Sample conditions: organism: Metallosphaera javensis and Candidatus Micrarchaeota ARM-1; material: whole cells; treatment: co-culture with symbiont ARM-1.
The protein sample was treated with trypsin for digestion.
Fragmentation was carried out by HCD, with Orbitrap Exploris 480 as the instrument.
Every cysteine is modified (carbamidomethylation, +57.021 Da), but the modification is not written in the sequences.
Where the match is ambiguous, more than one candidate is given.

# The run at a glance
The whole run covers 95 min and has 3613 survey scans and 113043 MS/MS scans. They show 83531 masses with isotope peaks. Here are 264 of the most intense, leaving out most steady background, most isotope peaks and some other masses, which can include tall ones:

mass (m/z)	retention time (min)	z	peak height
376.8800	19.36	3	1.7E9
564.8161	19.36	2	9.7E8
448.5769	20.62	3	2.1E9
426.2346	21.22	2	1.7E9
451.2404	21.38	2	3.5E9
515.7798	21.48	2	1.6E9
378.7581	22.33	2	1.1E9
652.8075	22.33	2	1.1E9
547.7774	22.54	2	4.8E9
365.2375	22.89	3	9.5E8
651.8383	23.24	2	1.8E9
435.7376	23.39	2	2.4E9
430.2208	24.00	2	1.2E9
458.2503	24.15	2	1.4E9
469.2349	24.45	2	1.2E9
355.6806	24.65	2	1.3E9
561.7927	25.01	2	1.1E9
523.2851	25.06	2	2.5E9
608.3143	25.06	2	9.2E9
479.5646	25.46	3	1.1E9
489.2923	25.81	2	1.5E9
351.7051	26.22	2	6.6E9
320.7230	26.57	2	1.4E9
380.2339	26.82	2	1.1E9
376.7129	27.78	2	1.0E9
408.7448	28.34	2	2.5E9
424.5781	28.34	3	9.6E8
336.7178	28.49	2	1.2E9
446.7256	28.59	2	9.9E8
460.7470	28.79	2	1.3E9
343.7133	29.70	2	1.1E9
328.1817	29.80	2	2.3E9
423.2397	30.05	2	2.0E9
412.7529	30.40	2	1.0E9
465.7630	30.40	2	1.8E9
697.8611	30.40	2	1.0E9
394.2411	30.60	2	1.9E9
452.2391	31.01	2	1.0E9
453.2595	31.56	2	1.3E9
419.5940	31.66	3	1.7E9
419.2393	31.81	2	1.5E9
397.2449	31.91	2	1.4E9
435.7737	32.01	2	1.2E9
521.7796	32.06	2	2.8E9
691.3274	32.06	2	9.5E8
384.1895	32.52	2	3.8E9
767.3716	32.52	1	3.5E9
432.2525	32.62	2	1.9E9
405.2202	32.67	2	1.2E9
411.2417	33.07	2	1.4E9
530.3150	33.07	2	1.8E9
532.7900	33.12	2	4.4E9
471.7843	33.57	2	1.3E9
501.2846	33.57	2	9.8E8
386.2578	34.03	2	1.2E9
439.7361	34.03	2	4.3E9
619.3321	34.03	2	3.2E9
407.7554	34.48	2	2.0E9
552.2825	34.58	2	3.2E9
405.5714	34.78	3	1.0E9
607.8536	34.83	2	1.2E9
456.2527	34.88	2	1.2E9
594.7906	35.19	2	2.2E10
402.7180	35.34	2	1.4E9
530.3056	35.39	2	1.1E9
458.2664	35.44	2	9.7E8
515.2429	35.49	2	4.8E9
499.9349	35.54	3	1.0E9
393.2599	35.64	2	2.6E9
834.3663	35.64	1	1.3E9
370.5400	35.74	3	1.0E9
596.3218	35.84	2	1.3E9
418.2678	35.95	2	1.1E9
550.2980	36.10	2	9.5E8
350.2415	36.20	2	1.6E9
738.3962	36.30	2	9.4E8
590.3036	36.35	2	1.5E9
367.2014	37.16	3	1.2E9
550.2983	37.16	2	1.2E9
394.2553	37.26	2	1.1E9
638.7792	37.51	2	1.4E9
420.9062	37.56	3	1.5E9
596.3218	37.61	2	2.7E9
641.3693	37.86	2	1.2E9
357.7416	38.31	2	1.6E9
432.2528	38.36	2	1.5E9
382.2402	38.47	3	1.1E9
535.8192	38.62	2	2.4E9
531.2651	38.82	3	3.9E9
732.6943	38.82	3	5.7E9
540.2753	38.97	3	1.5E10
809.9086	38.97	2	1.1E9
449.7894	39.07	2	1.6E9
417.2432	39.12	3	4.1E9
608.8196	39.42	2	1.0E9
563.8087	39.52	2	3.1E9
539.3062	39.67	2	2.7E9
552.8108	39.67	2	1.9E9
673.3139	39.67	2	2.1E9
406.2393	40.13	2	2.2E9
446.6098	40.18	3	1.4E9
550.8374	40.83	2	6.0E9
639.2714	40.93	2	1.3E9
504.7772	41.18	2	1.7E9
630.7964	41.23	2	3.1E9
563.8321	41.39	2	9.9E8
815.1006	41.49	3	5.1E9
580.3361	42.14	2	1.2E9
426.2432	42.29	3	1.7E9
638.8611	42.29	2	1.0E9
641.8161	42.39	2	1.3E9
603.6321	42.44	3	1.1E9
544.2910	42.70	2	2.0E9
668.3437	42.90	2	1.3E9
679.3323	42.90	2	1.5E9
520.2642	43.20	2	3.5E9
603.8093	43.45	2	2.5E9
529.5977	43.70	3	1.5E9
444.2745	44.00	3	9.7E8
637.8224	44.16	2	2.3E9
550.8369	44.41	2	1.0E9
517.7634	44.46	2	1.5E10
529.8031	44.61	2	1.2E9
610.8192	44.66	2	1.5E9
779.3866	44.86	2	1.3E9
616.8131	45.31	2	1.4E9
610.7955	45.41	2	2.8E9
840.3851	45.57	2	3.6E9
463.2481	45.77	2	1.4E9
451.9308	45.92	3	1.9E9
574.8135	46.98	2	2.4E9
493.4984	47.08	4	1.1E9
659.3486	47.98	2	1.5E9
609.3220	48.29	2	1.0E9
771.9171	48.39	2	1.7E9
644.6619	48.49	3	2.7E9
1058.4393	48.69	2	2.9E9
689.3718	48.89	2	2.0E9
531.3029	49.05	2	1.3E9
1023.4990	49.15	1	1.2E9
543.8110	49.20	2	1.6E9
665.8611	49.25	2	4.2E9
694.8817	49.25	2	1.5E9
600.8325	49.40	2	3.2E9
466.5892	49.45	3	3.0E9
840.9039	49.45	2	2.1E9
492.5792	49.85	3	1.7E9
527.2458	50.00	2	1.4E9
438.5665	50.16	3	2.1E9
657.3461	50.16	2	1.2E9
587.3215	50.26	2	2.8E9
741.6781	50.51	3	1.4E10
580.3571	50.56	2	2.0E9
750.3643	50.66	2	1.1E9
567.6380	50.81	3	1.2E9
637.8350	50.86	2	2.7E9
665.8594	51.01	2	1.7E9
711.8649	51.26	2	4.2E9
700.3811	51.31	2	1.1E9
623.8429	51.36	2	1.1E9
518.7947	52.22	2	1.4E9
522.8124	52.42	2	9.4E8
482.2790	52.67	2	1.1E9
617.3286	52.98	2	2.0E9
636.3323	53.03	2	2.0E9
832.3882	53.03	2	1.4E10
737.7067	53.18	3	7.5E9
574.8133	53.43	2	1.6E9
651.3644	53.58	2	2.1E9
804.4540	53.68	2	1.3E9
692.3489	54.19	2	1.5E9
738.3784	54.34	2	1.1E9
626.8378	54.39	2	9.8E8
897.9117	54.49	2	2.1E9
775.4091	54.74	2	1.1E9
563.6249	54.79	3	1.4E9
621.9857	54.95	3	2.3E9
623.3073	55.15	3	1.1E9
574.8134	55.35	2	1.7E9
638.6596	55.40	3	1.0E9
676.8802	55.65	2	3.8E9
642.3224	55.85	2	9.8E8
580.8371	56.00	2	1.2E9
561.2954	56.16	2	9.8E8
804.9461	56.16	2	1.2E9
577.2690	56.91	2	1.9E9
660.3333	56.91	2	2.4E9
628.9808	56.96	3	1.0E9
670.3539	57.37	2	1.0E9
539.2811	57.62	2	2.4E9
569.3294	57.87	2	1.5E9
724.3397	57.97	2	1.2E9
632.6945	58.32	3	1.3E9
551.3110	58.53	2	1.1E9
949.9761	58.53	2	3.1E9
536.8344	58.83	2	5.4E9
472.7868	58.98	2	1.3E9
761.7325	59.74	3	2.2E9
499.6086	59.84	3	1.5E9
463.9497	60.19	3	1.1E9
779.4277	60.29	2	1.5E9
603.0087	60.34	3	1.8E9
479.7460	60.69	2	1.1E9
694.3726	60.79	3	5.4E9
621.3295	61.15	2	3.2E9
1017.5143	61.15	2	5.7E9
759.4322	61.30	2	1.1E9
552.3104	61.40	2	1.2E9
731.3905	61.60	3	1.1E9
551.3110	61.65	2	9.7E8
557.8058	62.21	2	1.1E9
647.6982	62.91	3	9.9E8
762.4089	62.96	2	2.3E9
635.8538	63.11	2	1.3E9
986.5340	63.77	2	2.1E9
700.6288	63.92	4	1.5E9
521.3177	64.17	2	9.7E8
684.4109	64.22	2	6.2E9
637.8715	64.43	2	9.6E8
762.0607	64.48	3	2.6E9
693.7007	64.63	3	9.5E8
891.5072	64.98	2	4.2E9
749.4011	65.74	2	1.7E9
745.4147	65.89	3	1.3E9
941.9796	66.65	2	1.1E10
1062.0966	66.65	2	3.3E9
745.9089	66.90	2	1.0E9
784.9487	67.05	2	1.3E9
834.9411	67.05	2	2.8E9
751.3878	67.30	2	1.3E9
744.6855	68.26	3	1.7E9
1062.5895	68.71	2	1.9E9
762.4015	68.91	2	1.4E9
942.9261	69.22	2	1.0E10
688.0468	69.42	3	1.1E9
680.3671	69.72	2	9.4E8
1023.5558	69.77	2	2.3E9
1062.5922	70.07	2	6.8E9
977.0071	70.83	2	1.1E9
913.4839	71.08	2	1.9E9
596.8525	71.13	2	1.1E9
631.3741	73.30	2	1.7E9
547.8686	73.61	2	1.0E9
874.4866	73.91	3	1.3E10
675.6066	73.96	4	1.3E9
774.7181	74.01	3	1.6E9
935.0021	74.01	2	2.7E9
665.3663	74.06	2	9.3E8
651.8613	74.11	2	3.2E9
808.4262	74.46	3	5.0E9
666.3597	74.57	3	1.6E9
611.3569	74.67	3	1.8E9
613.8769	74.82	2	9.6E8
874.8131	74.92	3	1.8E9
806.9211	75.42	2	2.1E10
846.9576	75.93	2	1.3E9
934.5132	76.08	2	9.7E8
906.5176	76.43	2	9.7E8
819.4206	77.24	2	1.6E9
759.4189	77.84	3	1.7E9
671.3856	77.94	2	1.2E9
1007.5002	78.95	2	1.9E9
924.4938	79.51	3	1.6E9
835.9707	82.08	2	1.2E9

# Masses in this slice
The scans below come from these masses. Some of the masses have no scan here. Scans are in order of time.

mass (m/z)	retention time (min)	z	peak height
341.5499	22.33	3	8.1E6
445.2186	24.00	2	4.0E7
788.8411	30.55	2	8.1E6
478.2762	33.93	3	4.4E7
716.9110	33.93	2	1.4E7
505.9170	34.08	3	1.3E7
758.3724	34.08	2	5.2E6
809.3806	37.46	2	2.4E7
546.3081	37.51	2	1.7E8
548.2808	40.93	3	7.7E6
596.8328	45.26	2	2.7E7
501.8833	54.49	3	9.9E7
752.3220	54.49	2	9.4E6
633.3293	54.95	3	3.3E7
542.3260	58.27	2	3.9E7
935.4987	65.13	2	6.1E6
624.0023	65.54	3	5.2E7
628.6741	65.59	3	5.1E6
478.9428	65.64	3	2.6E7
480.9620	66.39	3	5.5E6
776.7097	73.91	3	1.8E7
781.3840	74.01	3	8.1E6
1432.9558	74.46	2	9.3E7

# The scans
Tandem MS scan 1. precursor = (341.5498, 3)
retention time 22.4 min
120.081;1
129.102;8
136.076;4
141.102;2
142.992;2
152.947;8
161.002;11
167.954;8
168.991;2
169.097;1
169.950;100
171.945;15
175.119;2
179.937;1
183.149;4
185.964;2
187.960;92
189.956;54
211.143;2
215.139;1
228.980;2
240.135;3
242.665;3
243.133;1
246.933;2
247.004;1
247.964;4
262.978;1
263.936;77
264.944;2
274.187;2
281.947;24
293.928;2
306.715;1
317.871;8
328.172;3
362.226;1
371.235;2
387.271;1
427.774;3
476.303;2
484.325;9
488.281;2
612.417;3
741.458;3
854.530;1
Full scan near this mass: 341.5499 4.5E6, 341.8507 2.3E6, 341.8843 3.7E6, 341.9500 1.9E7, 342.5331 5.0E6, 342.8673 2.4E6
Matches: {"APLEKPIVR": "90%"}
Fragment matches:
m/z 141.102: a2
m/z 169.097: b2
m/z 175.119: y1
m/z 242.665: y4²⁺
m/z 274.187: y2
m/z 306.715: y5²⁺
m/z 317.871: y8³⁺
m/z 362.226: y6-H2O²⁺
m/z 371.235: y6²⁺
m/z 387.271: y3
m/z 427.774: y7²⁺
m/z 476.303: y8²⁺
m/z 484.325: y4
m/z 612.417: y5
m/z 741.458: y6
m/z 854.530: y7

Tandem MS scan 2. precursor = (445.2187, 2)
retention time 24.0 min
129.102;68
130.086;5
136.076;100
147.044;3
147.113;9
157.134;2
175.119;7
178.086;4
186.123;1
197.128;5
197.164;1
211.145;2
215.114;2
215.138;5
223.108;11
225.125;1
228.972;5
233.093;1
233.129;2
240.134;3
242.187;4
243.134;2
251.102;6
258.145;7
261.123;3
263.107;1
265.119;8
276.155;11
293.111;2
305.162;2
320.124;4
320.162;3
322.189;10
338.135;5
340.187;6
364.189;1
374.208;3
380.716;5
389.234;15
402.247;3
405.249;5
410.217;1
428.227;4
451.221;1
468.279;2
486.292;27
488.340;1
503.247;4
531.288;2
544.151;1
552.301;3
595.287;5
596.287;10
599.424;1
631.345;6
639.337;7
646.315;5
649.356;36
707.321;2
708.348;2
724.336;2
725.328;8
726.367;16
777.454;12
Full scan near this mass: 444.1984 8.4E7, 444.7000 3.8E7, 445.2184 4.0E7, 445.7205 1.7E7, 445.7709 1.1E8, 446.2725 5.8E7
Matches: {"YSSYLEK": "99%"}
Fragment matches:
m/z 129.102: y1-H2O
m/z 130.086: y1-NH3
m/z 136.076: Y immonium
m/z 147.113: y1
m/z 215.138: int. LE-CO
m/z 223.108: a2
m/z 225.125: int. LE-H2O
m/z 233.093: b2-H2O
m/z 243.134: int. LE
m/z 251.102: b2
m/z 258.145: y2-H2O
m/z 276.155: y2
m/z 320.124: b3-H2O
m/z 338.135: b3
m/z 364.189: int. SYL
m/z 389.234: y3
m/z 451.221: int. SSYL
m/z 552.301: y4
m/z 639.337: y5
m/z 708.348: y6-H2O
m/z 725.328: b6-H2O
m/z 726.367: y6

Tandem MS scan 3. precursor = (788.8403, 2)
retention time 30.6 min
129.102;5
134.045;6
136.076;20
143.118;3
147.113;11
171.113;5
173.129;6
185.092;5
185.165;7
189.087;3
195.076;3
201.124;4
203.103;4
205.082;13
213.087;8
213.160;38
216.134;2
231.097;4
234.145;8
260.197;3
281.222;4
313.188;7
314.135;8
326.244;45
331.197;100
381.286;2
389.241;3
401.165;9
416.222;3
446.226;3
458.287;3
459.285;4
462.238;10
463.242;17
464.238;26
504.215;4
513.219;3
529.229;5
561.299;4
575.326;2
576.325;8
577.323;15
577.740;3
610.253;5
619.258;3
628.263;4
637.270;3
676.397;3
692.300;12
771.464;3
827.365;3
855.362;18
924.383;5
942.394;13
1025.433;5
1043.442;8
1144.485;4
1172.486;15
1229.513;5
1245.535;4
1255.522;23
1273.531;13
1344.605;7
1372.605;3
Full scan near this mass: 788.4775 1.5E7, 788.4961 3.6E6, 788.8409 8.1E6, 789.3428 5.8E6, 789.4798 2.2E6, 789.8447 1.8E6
Matches: {"ERNEYYSTETVAD": "99%"}
Fragment matches:
m/z 134.045: y1
m/z 136.076: Y immonium
m/z 205.082: y2
m/z 513.219: b8-H2O²⁺
m/z 577.740: b9-H2O²⁺
m/z 628.263: b10-H2O²⁺
m/z 637.270: b10²⁺
m/z 692.300: b5
m/z 827.365: a6
m/z 855.362: b6
m/z 924.383: b7-H2O
m/z 942.394: b7
m/z 1025.433: b8-H2O
m/z 1043.442: b8
m/z 1144.485: a9
m/z 1172.486: b9
m/z 1245.535: a10
m/z 1255.522: b10-H2O
m/z 1273.531: b10
m/z 1344.605: a11
m/z 1372.605: b11

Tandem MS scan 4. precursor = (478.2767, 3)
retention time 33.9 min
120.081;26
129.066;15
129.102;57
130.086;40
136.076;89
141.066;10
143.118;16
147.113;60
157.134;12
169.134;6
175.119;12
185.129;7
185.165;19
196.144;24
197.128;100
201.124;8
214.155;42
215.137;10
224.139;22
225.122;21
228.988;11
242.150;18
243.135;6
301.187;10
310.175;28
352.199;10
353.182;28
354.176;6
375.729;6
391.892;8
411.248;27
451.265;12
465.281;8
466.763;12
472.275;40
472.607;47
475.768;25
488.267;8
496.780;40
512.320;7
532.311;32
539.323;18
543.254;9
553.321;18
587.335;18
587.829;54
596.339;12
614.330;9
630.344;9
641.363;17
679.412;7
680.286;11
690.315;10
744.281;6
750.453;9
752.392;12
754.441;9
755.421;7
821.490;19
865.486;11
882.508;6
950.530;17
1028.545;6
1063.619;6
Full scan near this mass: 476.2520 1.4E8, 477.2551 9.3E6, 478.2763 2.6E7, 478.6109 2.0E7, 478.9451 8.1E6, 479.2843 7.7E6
Matches: {"QLQLEAAK(+14.02)NIYK": "85%"}
Fragment matches:
m/z 129.102: y1-H2O
m/z 130.086: y1-NH3
m/z 136.076: Y immonium
m/z 147.113: y1
m/z 214.155: a2
m/z 215.137: int. LE-CO
m/z 224.139: b2-H2O
m/z 225.122: b2-NH3
m/z 242.150: b2
m/z 243.135: int. LE
m/z 310.175: y2
m/z 352.199: b3-H2O
m/z 353.182: b3-NH3
m/z 375.729: y6²⁺
m/z 411.248: y7²⁺
m/z 465.281: b4-H2O
m/z 466.763: y8-H2O²⁺
m/z 472.275: p-H2O³⁺
m/z 472.607: p-NH3³⁺
m/z 475.768: y8²⁺
m/z 496.780: b9-H2O²⁺
m/z 532.311: y9²⁺
m/z 553.321: b10-H2O²⁺
m/z 587.335: y10-H2O²⁺
m/z 587.829: y10-NH3²⁺
m/z 596.339: y10²⁺
m/z 679.412: y5
m/z 750.453: y6
m/z 821.490: y7
m/z 950.530: y8
m/z 1063.619: y9

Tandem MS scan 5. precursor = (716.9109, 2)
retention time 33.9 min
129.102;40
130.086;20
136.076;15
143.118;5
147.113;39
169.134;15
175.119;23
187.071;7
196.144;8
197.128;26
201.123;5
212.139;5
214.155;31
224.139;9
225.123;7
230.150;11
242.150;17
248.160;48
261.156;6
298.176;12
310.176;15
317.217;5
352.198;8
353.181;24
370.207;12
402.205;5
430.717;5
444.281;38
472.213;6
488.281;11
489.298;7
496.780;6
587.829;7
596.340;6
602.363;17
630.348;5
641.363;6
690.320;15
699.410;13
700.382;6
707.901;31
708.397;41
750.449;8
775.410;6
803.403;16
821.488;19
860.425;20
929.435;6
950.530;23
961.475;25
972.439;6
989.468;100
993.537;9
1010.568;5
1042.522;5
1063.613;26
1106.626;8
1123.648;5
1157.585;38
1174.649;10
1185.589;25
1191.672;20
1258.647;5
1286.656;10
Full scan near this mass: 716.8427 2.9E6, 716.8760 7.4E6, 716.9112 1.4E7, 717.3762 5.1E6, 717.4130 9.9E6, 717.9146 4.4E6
Same neutral mass as scan 4, at another charge and at about the same time. Recurring here: scan 4's b2, y1, y2, y6, y7, y8, y9 and y10²⁺.
Matches: {"QLQLEAAK(+14.02)NIYK": "85%"}
Fragment matches:
m/z 129.102: y1-H2O
m/z 130.086: y1-NH3
m/z 136.076: Y immonium
m/z 147.113: y1
m/z 214.155: a2
m/z 224.139: b2-H2O
m/z 225.123: b2-NH3
m/z 242.150: b2
m/z 310.176: y2
m/z 352.198: b3-H2O
m/z 353.181: b3-NH3
m/z 370.207: b3
m/z 496.780: b9-H2O²⁺
m/z 587.829: y10-NH3²⁺
m/z 596.340: y10²⁺
m/z 707.901: p-H2O²⁺
m/z 708.397: p-NH3²⁺
m/z 750.449: y6
m/z 821.488: y7
m/z 950.530: y8
m/z 993.537: b9-NH3
m/z 1010.568: b9
m/z 1063.613: y9
m/z 1106.626: b10-NH3
m/z 1123.648: b10
m/z 1174.649: y10-NH3
m/z 1191.672: y10

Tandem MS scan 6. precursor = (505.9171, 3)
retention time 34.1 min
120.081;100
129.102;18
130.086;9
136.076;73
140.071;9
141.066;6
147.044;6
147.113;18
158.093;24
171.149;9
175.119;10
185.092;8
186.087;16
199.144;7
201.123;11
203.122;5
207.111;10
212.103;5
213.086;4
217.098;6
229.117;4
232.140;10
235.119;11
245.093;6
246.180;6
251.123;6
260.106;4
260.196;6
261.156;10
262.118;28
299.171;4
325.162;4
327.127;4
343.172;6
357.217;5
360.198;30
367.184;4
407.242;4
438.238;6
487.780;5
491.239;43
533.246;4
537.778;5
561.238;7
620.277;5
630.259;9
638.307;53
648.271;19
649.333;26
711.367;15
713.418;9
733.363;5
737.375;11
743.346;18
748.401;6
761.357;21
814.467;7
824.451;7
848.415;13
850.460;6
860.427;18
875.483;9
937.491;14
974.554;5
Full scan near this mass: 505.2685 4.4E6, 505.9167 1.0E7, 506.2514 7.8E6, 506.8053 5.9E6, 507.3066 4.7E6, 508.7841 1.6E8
Matches: {"ETNPHSLVFMQGR": "99%"}
Fragment matches:
m/z 120.081: F immonium
m/z 158.093: y1-NH3
m/z 175.119: y1
m/z 186.087: int. QG
m/z 201.123: int. SL
m/z 212.103: int. NP
m/z 213.086: b2-H2O
m/z 232.140: y2
m/z 235.119: int. PH
m/z 260.106: int. MQ
m/z 327.127: b3-H2O
m/z 343.172: y3-NH3
m/z 360.198: y3
m/z 491.239: y4
m/z 537.778: y9²⁺
m/z 561.238: b5-H2O
m/z 638.307: y5
m/z 648.271: b6-H2O
m/z 737.375: y6
m/z 761.357: b7-H2O
m/z 850.460: y7
m/z 860.427: b8-H2O
m/z 937.491: y8

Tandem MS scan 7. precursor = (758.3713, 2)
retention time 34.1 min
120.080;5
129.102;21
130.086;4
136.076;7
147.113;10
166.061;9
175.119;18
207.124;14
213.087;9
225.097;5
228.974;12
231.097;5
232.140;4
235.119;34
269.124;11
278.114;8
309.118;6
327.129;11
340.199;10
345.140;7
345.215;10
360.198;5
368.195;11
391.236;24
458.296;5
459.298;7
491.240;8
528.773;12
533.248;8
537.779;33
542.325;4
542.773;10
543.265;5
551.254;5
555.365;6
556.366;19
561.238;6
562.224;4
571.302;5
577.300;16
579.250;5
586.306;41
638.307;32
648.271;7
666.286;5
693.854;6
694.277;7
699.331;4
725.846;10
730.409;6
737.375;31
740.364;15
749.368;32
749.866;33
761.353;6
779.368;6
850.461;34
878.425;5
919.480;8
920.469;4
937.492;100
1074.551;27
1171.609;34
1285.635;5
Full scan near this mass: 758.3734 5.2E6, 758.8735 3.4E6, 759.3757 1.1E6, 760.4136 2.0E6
The same neutral mass as scan 6, in a different charge state and at about the same time. Shared peaks include that scan's y2, y3, y4, y5, y6, y7, y8 and y9²⁺.
Matches: {"ETNPHSLVFMQGR": "99%"}
Fragment matches:
m/z 120.080: F immonium
m/z 175.119: y1
m/z 207.124: int. PH-CO
m/z 213.087: b2-H2O
m/z 225.097: int. HS
m/z 231.097: b2
m/z 232.140: y2
m/z 235.119: int. PH
m/z 327.129: b3-H2O
m/z 345.140: b3
m/z 360.198: y3
m/z 491.240: y4
m/z 528.773: y9-H2O²⁺
m/z 537.779: y9²⁺
m/z 551.254: a5
m/z 561.238: b5-H2O
m/z 562.224: b5-NH3
m/z 577.300: y10-H2O²⁺
m/z 579.250: b5
m/z 586.306: y10²⁺
m/z 638.307: y5
m/z 648.271: b6-H2O
m/z 666.286: b6
m/z 693.854: y12²⁺
m/z 737.375: y6
m/z 749.368: p-H2O²⁺
m/z 749.866: p-NH3²⁺
m/z 761.353: b7-H2O
m/z 779.368: b7
m/z 850.461: y7
m/z 919.480: y8-H2O
m/z 920.469: y8-NH3
m/z 937.492: y8
m/z 1074.551: y9
m/z 1171.609: y10
m/z 1285.635: y11

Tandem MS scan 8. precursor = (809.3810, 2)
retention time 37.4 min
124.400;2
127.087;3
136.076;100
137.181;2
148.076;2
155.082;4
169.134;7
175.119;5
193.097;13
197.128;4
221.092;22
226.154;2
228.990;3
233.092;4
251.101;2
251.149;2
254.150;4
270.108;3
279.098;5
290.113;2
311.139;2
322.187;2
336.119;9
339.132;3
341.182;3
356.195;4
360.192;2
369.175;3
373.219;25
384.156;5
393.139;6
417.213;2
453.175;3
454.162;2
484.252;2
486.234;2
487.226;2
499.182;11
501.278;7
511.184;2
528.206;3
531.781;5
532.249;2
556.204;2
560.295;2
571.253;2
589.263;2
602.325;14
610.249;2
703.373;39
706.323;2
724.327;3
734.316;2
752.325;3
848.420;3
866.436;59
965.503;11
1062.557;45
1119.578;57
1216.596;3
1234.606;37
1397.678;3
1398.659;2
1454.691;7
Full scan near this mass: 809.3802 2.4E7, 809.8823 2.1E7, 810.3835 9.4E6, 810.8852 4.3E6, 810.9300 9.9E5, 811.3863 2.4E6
Matches: {"YGYDGPVYTTQPTR": "99%"}
Fragment matches:
m/z 127.087: int. GP-CO
m/z 136.076: Y immonium
m/z 155.082: int. GP
m/z 169.134: int. PV-CO
m/z 175.119: y1
m/z 193.097: a2
m/z 197.128: int. PV
m/z 221.092: b2
m/z 251.101: int. YD-CO
m/z 254.150: int. GPV
m/z 270.108: int. DGP
m/z 279.098: int. YD
m/z 336.119: int. GYD
m/z 356.195: y3-NH3
m/z 360.192: int. PVY
m/z 369.175: int. DGPV
m/z 373.219: y3
m/z 384.156: b3
m/z 393.139: int. GYDG
m/z 417.213: int. GPVY
m/z 484.252: y4-NH3
m/z 499.182: b4
m/z 501.278: y4
m/z 528.206: a5
m/z 531.781: y9²⁺
m/z 556.204: b5
m/z 560.295: y10²⁺
m/z 602.325: y5
m/z 703.373: y6
m/z 724.327: a7
m/z 734.316: b7-H2O
m/z 752.325: b7
m/z 848.420: y7-H2O
m/z 866.436: y7
m/z 965.503: y8
m/z 1062.557: y9
m/z 1119.578: y10
m/z 1216.596: y11-H2O
m/z 1234.606: y11
m/z 1397.678: y12
m/z 1454.691: y13

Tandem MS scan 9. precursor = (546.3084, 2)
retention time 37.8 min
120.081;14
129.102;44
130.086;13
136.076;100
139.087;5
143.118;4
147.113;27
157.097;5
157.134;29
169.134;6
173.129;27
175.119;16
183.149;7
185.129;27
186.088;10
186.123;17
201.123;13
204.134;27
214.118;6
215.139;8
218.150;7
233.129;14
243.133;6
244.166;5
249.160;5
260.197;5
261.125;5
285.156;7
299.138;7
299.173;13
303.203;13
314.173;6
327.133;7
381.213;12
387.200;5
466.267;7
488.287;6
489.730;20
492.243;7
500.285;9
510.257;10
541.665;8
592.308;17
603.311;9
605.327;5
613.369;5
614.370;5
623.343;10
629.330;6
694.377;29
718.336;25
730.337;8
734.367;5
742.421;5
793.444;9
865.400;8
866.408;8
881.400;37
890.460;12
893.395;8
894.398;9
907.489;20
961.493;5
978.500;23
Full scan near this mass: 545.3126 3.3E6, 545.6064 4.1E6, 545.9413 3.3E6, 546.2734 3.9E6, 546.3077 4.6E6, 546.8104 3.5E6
Matches: no confident match

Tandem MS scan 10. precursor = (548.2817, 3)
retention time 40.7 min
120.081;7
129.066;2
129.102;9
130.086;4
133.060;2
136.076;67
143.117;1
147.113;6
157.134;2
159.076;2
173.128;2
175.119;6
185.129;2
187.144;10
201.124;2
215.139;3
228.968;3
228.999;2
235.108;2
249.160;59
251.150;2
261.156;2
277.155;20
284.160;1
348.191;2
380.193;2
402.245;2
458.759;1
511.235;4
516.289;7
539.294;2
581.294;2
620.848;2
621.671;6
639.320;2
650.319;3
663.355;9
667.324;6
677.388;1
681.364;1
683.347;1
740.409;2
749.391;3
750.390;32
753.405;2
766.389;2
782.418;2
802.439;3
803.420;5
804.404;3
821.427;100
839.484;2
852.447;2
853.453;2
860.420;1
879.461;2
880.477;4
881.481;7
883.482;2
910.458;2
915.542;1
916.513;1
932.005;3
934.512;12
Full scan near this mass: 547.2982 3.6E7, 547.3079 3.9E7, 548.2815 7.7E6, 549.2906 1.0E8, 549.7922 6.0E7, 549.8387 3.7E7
Matches: {"HLEMVGVQVEM(+15.99)INK": "90%"}
Fragment matches:
m/z 129.102: y1-H2O
m/z 130.086: y1-NH3
m/z 147.113: y1
m/z 251.150: b2
m/z 261.156: y2
m/z 380.193: b3
m/z 511.235: b4
m/z 650.319: y5
m/z 667.324: b6
m/z 749.391: y6
m/z 766.389: b7
m/z 860.420: y7-NH3

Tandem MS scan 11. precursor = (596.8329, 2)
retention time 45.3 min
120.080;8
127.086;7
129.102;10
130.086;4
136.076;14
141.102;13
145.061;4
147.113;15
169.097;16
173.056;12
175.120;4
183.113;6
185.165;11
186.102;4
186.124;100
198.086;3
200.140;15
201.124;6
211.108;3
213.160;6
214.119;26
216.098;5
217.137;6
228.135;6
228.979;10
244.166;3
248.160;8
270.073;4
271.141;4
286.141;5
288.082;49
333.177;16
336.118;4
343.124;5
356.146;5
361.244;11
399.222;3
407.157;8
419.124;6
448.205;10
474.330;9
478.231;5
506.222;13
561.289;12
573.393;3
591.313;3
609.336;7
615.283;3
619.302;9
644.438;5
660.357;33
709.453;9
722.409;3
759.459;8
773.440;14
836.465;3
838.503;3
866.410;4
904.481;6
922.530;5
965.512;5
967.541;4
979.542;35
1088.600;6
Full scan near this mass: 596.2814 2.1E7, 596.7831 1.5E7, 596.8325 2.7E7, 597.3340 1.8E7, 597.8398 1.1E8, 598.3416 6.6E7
Matches: {"NVGYDAVILTK": "99%"}
Fragment matches:
m/z 129.102: y1-H2O
m/z 130.086: y1-NH3
m/z 136.076: Y immonium
m/z 147.113: y1
m/z 186.124: a2
m/z 214.119: b2
m/z 248.160: y2
m/z 271.141: b3
m/z 286.141: int. DAV
m/z 336.118: int. GYD
m/z 361.244: y3
m/z 399.222: int. DAVI
m/z 407.157: int. GYDA
m/z 474.330: y4
m/z 573.393: y5
m/z 644.438: y6
m/z 759.459: y7
m/z 922.530: y8
m/z 979.542: y9

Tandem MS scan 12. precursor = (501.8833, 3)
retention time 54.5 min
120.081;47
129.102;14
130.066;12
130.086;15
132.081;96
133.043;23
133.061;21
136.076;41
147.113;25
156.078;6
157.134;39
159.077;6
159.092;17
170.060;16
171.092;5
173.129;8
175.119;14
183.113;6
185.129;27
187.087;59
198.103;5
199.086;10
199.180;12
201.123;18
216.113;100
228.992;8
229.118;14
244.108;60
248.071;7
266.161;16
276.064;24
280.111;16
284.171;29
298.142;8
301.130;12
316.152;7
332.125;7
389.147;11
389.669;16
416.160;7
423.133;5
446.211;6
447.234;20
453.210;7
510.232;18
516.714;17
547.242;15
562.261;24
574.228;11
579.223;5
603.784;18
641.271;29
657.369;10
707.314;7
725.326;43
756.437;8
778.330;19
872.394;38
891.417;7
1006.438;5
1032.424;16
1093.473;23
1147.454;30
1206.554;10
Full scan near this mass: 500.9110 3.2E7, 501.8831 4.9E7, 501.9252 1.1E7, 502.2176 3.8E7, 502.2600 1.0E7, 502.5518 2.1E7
Matches: {"GWIDCFYDYHK": "99%"}
Fragment matches:
m/z 120.081: F immonium
m/z 129.102: y1-H2O
m/z 130.086: y1-NH3
m/z 133.043: C(cam) immonium
m/z 136.076: Y immonium
m/z 147.113: y1
m/z 159.092: W immonium
m/z 201.123: int. ID-CO
m/z 216.113: a2
m/z 229.118: int. ID
m/z 244.108: b2
m/z 248.071: int. DC-CO
m/z 266.161: y2-H2O
m/z 276.064: int. DC
m/z 284.171: y2
m/z 301.130: int. YH
m/z 389.147: int. IDC
m/z 423.133: int. DCF
m/z 447.234: y3
m/z 516.714: y7²⁺
m/z 562.261: y4
m/z 574.228: y8²⁺
m/z 579.223: int. YDYH
m/z 707.314: y5-H2O
m/z 725.326: y5
m/z 872.394: y6
m/z 1032.424: y7
m/z 1147.454: y8

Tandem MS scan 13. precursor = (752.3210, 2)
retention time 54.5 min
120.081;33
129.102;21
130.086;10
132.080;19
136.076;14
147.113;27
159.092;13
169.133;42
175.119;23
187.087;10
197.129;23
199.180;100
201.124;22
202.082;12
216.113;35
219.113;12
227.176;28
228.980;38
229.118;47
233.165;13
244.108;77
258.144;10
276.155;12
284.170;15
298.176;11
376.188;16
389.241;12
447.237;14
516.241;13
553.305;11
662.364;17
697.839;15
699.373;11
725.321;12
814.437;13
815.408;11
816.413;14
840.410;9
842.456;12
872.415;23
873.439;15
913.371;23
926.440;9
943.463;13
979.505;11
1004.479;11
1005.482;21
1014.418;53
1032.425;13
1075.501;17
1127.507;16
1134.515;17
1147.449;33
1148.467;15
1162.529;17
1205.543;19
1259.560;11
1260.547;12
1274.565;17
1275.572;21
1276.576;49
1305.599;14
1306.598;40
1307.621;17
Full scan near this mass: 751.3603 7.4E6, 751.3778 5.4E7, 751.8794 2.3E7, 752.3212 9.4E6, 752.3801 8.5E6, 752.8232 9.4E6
The same neutral mass as scan 12, in a different charge state and at about the same time. Shared peaks include scan 12's b2, y1, y2, y3, y5, y7 and y8.
Matches: {"GWIDCFYDYHK": "99%"}
Fragment matches:
m/z 120.081: F immonium
m/z 129.102: y1-H2O
m/z 130.086: y1-NH3
m/z 136.076: Y immonium
m/z 147.113: y1
m/z 159.092: W immonium
m/z 216.113: a2
m/z 244.108: b2
m/z 284.170: y2
m/z 447.237: y3
m/z 725.321: y5
m/z 1014.418: y7-H2O
m/z 1032.425: y7
m/z 1147.449: y8
m/z 1260.547: y9

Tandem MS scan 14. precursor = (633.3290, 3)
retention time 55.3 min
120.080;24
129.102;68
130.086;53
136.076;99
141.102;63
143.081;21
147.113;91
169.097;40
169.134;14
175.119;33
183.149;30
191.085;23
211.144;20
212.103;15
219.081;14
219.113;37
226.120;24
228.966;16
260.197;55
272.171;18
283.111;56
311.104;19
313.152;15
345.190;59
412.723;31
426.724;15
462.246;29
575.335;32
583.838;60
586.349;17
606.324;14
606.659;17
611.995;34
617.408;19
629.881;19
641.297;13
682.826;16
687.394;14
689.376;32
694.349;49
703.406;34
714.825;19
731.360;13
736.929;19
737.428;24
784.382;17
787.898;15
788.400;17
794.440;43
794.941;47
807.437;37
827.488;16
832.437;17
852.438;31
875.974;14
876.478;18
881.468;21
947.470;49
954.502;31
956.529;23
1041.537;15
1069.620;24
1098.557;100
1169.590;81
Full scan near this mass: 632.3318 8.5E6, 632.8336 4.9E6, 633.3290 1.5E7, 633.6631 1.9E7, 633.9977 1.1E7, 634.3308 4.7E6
Matches: {"PNIHINYVDEGATDIVK": "98%"}
Fragment matches:
m/z 129.102: y1-H2O
m/z 130.086: y1-NH3
m/z 136.076: Y immonium
m/z 147.113: y1
m/z 212.103: b2
m/z 345.190: b6²⁺
m/z 426.724: b7²⁺
m/z 462.246: b4
m/z 575.335: b5
m/z 689.376: b6
m/z 703.406: y7
m/z 832.437: y8
m/z 852.438: b7
m/z 947.470: y9

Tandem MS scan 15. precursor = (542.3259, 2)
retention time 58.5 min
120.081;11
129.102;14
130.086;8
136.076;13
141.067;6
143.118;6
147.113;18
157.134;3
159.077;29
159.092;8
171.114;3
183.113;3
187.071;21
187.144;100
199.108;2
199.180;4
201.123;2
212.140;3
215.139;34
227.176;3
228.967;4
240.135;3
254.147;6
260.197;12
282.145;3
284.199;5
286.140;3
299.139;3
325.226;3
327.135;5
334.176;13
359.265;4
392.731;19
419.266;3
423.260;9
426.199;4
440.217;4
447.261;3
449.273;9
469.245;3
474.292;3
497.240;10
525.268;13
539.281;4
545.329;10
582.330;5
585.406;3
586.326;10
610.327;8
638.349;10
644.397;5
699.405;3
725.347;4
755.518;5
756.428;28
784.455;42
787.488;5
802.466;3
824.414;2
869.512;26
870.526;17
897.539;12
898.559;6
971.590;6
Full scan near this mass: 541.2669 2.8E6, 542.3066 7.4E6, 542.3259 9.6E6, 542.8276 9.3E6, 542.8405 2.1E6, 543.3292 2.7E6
Matches: {"TLIGIYYLK": "99%"}
Fragment matches:
m/z 129.102: y1-H2O
m/z 130.086: y1-NH3
m/z 136.076: Y immonium
m/z 143.118: int. IG-CO
m/z 147.113: y1
m/z 171.114: int. IG
m/z 187.144: a2
m/z 199.180: int. LI-CO
m/z 215.139: b2
m/z 227.176: int. LI
m/z 260.197: y2
m/z 284.199: int. LIG
m/z 299.139: int. YY-CO
m/z 327.135: int. YY
m/z 334.176: int. GIY
m/z 423.260: y3
m/z 440.217: int. IYY
m/z 447.261: int. IGIY
m/z 497.240: int. GIYY
m/z 586.326: y4
m/z 699.405: y5
m/z 756.428: y6
m/z 869.512: y7

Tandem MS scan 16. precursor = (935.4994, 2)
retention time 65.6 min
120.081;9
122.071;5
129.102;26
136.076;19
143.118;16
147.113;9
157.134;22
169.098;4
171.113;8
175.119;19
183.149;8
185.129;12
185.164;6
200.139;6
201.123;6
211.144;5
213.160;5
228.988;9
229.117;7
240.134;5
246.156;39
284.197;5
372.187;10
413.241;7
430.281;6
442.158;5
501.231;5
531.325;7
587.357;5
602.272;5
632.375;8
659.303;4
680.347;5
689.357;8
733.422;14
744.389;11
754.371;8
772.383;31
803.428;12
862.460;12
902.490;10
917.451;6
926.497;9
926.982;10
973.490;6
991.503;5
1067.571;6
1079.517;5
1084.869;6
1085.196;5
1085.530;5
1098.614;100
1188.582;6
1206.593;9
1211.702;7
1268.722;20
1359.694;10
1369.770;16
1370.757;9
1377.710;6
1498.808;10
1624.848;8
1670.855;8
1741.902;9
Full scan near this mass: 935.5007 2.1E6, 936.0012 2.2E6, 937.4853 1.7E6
Matches: {"KAGDETGLPVVSEILDAR": "99%"}
Fragment matches:
m/z 143.118: int. GL-CO
m/z 171.113: int. GL
m/z 175.119: y1
m/z 183.149: int. LP-CO
m/z 200.139: b2
m/z 201.123: int. LD-CO
m/z 211.144: int. LP
m/z 229.117: int. LD
m/z 240.134: b3-NH3
m/z 246.156: y2
m/z 372.187: b4
m/z 413.241: int. ILDA
m/z 501.231: b5
m/z 587.357: y5
m/z 602.272: b6
m/z 659.303: b7
m/z 744.389: a8
m/z 754.371: b8-H2O
m/z 772.383: b8
m/z 803.428: y7
m/z 902.490: y8
m/z 926.497: p-H2O²⁺
m/z 926.982: p-NH3²⁺
m/z 1067.571: b11
m/z 1098.614: y10
m/z 1211.702: y11
m/z 1268.722: y12
m/z 1369.770: y13
m/z 1498.808: y14
m/z 1624.848: b16
m/z 1670.855: y16
m/z 1741.902: y17

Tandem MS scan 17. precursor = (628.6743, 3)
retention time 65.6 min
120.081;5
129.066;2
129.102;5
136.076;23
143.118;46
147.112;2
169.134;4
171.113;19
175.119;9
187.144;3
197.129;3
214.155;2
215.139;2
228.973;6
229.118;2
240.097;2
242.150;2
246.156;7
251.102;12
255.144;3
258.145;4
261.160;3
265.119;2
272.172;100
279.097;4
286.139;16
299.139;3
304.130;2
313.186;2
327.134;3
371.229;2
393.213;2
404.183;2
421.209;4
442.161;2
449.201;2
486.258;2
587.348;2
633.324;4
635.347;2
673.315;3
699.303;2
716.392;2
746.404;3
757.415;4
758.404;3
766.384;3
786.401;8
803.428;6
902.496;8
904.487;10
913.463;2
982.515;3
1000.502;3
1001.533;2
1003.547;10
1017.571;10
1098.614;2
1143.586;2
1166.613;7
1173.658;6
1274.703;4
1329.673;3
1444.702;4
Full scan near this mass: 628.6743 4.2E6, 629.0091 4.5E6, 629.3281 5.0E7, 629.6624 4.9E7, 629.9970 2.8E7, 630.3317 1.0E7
Matches: {"K(+14.02)AGDETGLPVVSEILDAR": "40%"}
Fragment matches:
m/z 175.119: y1
m/z 197.129: b2-NH3
m/z 214.155: b2
m/z 246.156: y2
m/z 393.213: y7-H2O²⁺
m/z 587.348: y5
m/z 673.315: b7
m/z 716.392: y6
m/z 758.404: a8
m/z 786.401: b8
m/z 803.428: y7
m/z 902.496: y8
m/z 982.515: b10
m/z 1098.614: y10

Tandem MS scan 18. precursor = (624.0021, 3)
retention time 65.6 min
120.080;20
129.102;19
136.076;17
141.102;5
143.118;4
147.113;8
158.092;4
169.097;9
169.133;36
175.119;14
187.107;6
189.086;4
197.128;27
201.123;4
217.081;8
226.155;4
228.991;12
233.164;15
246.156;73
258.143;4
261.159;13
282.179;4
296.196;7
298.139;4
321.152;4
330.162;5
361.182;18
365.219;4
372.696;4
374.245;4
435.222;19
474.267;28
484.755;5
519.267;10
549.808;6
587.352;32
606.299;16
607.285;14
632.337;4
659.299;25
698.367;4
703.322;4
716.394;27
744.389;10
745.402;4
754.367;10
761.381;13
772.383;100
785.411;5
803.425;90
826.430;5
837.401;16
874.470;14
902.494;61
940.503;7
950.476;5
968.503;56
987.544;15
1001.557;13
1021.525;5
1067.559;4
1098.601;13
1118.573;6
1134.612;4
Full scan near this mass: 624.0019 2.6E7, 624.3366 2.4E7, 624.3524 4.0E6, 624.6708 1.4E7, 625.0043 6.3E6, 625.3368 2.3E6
The same neutral mass as scan 16, in a different charge state and at about the same time. Shared peaks include that scan's b7, b8, y1, y2, y5, y7 and y8.
Matches: {"KAGDETGLPVVSEILDAR": "99%"}
Fragment matches:
m/z 120.080: b3-H2O²⁺
m/z 158.092: y1-NH3
m/z 169.097: int. VS-H2O
m/z 169.133: int. PV-CO
m/z 175.119: y1
m/z 187.107: int. VS
m/z 189.086: int. SE-CO
m/z 197.128: int. PV
m/z 217.081: int. SE
m/z 246.156: y2
m/z 296.196: int. PVV
m/z 321.152: b7-H2O²⁺
m/z 361.182: y3
m/z 435.222: b9²⁺
m/z 474.267: y4
m/z 484.755: b10²⁺
m/z 549.808: y10²⁺
m/z 587.352: y5
m/z 659.299: b7
m/z 716.394: y6
m/z 744.389: a8
m/z 754.367: b8-H2O
m/z 772.383: b8
m/z 785.411: y7-H2O
m/z 803.425: y7
m/z 902.494: y8
m/z 940.503: a10
m/z 968.503: b10
m/z 1001.557: y9

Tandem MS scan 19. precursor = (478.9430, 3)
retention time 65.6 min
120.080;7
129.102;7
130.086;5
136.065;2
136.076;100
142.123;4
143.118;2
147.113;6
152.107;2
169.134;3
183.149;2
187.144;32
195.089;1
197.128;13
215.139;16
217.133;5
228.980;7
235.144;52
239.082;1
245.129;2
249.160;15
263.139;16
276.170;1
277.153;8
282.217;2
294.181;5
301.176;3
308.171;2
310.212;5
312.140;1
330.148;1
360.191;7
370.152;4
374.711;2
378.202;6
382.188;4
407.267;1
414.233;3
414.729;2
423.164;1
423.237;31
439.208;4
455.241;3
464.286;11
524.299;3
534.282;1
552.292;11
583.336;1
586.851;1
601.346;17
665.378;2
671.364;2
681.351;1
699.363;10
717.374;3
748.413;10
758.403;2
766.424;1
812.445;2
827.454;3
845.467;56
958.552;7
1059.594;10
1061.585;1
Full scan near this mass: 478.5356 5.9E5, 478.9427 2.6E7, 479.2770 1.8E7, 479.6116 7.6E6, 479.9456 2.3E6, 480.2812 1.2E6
Matches: {"VYLTLPFHGLFK": "99%"}
Fragment matches:
m/z 120.080: F immonium
m/z 129.102: y1-H2O
m/z 130.086: y1-NH3
m/z 136.076: Y immonium
m/z 147.113: y1
m/z 187.144: int. LT-CO
m/z 195.089: int. HG
m/z 197.128: int. LT-H2O
m/z 215.139: int. LT
m/z 235.144: a2
m/z 245.129: b2-H2O
m/z 263.139: b2
m/z 276.170: y2-H2O
m/z 277.153: y2-NH3
m/z 294.181: y2
m/z 301.176: y5²⁺
m/z 308.171: int. HGL
m/z 360.191: int. YLT-H2O
m/z 374.711: y6²⁺
m/z 378.202: int. YLT
m/z 382.188: int. PFH
m/z 407.267: y3
m/z 423.237: y7²⁺
m/z 439.208: int. PFHG
m/z 455.241: int. FHGL
m/z 464.286: y4
m/z 552.292: int. PFHGL
m/z 601.346: y5
m/z 699.363: int. PFHGLF
m/z 748.413: y6
m/z 845.467: y7
m/z 958.552: y8
m/z 1059.594: y9

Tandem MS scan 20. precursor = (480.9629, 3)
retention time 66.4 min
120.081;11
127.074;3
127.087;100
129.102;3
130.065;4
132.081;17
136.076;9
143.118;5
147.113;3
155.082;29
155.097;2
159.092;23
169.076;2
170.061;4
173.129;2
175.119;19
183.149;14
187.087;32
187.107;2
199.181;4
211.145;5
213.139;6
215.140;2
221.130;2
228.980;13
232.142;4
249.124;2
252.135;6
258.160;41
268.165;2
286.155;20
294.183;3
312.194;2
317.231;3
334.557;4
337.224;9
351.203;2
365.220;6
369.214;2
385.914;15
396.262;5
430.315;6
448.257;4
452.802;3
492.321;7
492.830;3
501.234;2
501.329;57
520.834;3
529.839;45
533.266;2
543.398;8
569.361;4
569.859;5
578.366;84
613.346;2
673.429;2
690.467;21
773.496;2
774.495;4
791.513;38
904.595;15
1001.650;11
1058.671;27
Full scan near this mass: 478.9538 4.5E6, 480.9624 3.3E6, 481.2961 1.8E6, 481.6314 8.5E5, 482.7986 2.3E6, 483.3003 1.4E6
Matches: {"VWPGPLTFILK(+14.02)R": "90%"}
Fragment matches:
m/z 120.081: F immonium
m/z 127.087: int. PG-CO
m/z 155.082: int. PG
m/z 159.092: W immonium
m/z 175.119: y1
m/z 183.149: int. PL-CO
m/z 211.145: int. PL
m/z 215.140: int. LT
m/z 221.130: int. TF-CO
m/z 249.124: int. TF
m/z 252.135: int. PGP
m/z 258.160: a2
m/z 268.165: int. GPL
m/z 286.155: b2
m/z 294.183: int. PLT-H2O
m/z 312.194: int. PLT
m/z 317.231: y2
m/z 337.224: y5-NH3²⁺
m/z 365.220: int. PGPL
m/z 369.214: int. GPLT
m/z 385.914: y10³⁺
m/z 396.262: y6²⁺
m/z 430.315: y3
m/z 452.802: y7²⁺
m/z 492.321: y8-H2O²⁺
m/z 501.329: y8²⁺
m/z 520.834: y9-H2O²⁺
m/z 529.839: y9²⁺
m/z 543.398: y4
m/z 569.361: y10-H2O²⁺
m/z 569.859: y10-H2O²⁺ isotope
m/z 578.366: y10²⁺
m/z 690.467: y5
m/z 773.496: y6-H2O
m/z 791.513: y6
m/z 904.595: y7
m/z 1001.650: y8
m/z 1058.671: y9

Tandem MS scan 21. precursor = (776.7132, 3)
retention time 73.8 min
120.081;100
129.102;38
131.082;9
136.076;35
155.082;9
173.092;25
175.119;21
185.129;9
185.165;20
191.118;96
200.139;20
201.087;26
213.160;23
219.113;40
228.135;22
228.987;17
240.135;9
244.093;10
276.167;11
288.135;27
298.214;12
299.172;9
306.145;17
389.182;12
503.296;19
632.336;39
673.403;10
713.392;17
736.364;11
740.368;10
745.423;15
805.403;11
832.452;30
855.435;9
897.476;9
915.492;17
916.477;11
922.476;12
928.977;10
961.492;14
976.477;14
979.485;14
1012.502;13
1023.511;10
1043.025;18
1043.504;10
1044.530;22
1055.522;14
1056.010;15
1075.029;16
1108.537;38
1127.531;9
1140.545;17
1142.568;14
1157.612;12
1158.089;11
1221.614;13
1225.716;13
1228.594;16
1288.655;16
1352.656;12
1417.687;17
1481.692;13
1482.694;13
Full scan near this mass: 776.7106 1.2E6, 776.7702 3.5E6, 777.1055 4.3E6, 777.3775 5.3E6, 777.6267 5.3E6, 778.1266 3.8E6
Matches: unknown

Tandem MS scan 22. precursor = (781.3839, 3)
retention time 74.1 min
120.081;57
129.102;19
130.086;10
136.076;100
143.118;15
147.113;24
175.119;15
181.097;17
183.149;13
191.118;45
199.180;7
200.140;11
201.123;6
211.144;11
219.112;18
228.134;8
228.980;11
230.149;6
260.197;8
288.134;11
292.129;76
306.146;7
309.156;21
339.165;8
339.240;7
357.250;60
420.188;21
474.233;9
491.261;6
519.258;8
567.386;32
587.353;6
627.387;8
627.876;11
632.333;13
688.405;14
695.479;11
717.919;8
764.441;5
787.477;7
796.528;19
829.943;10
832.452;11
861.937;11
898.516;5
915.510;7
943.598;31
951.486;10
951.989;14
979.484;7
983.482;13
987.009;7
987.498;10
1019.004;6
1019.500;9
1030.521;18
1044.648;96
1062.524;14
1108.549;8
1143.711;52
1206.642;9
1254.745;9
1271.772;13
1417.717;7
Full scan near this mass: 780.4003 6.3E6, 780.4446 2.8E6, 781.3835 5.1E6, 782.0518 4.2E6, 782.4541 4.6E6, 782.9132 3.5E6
Matches: no reliable match

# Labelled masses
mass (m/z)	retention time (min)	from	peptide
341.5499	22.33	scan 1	APLEKPIVR
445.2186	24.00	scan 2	YSSYLEK
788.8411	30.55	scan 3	ERNEYYSTETVAD
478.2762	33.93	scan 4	QLQLEAAK(+14.02)NIYK
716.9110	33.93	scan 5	QLQLEAAK(+14.02)NIYK
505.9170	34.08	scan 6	ETNPHSLVFMQGR
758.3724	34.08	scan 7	ETNPHSLVFMQGR
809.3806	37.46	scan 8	YGYDGPVYTTQPTR
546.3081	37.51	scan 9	unlabelled
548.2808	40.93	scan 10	HLEMVGVQVEM(+15.99)INK
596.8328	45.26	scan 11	NVGYDAVILTK
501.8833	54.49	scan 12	GWIDCFYDYHK
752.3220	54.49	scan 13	GWIDCFYDYHK
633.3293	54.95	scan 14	PNIHINYVDEGATDIVK
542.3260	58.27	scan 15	TLIGIYYLK
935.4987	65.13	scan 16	KAGDETGLPVVSEILDAR
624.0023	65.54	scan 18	KAGDETGLPVVSEILDAR
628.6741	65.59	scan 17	K(+14.02)AGDETGLPVVSEILDAR (only a guess)
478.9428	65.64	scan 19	VYLTLPFHGLFK
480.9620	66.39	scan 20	VWPGPLTFILK(+14.02)R
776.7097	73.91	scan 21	unlabelled
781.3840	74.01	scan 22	unlabelled
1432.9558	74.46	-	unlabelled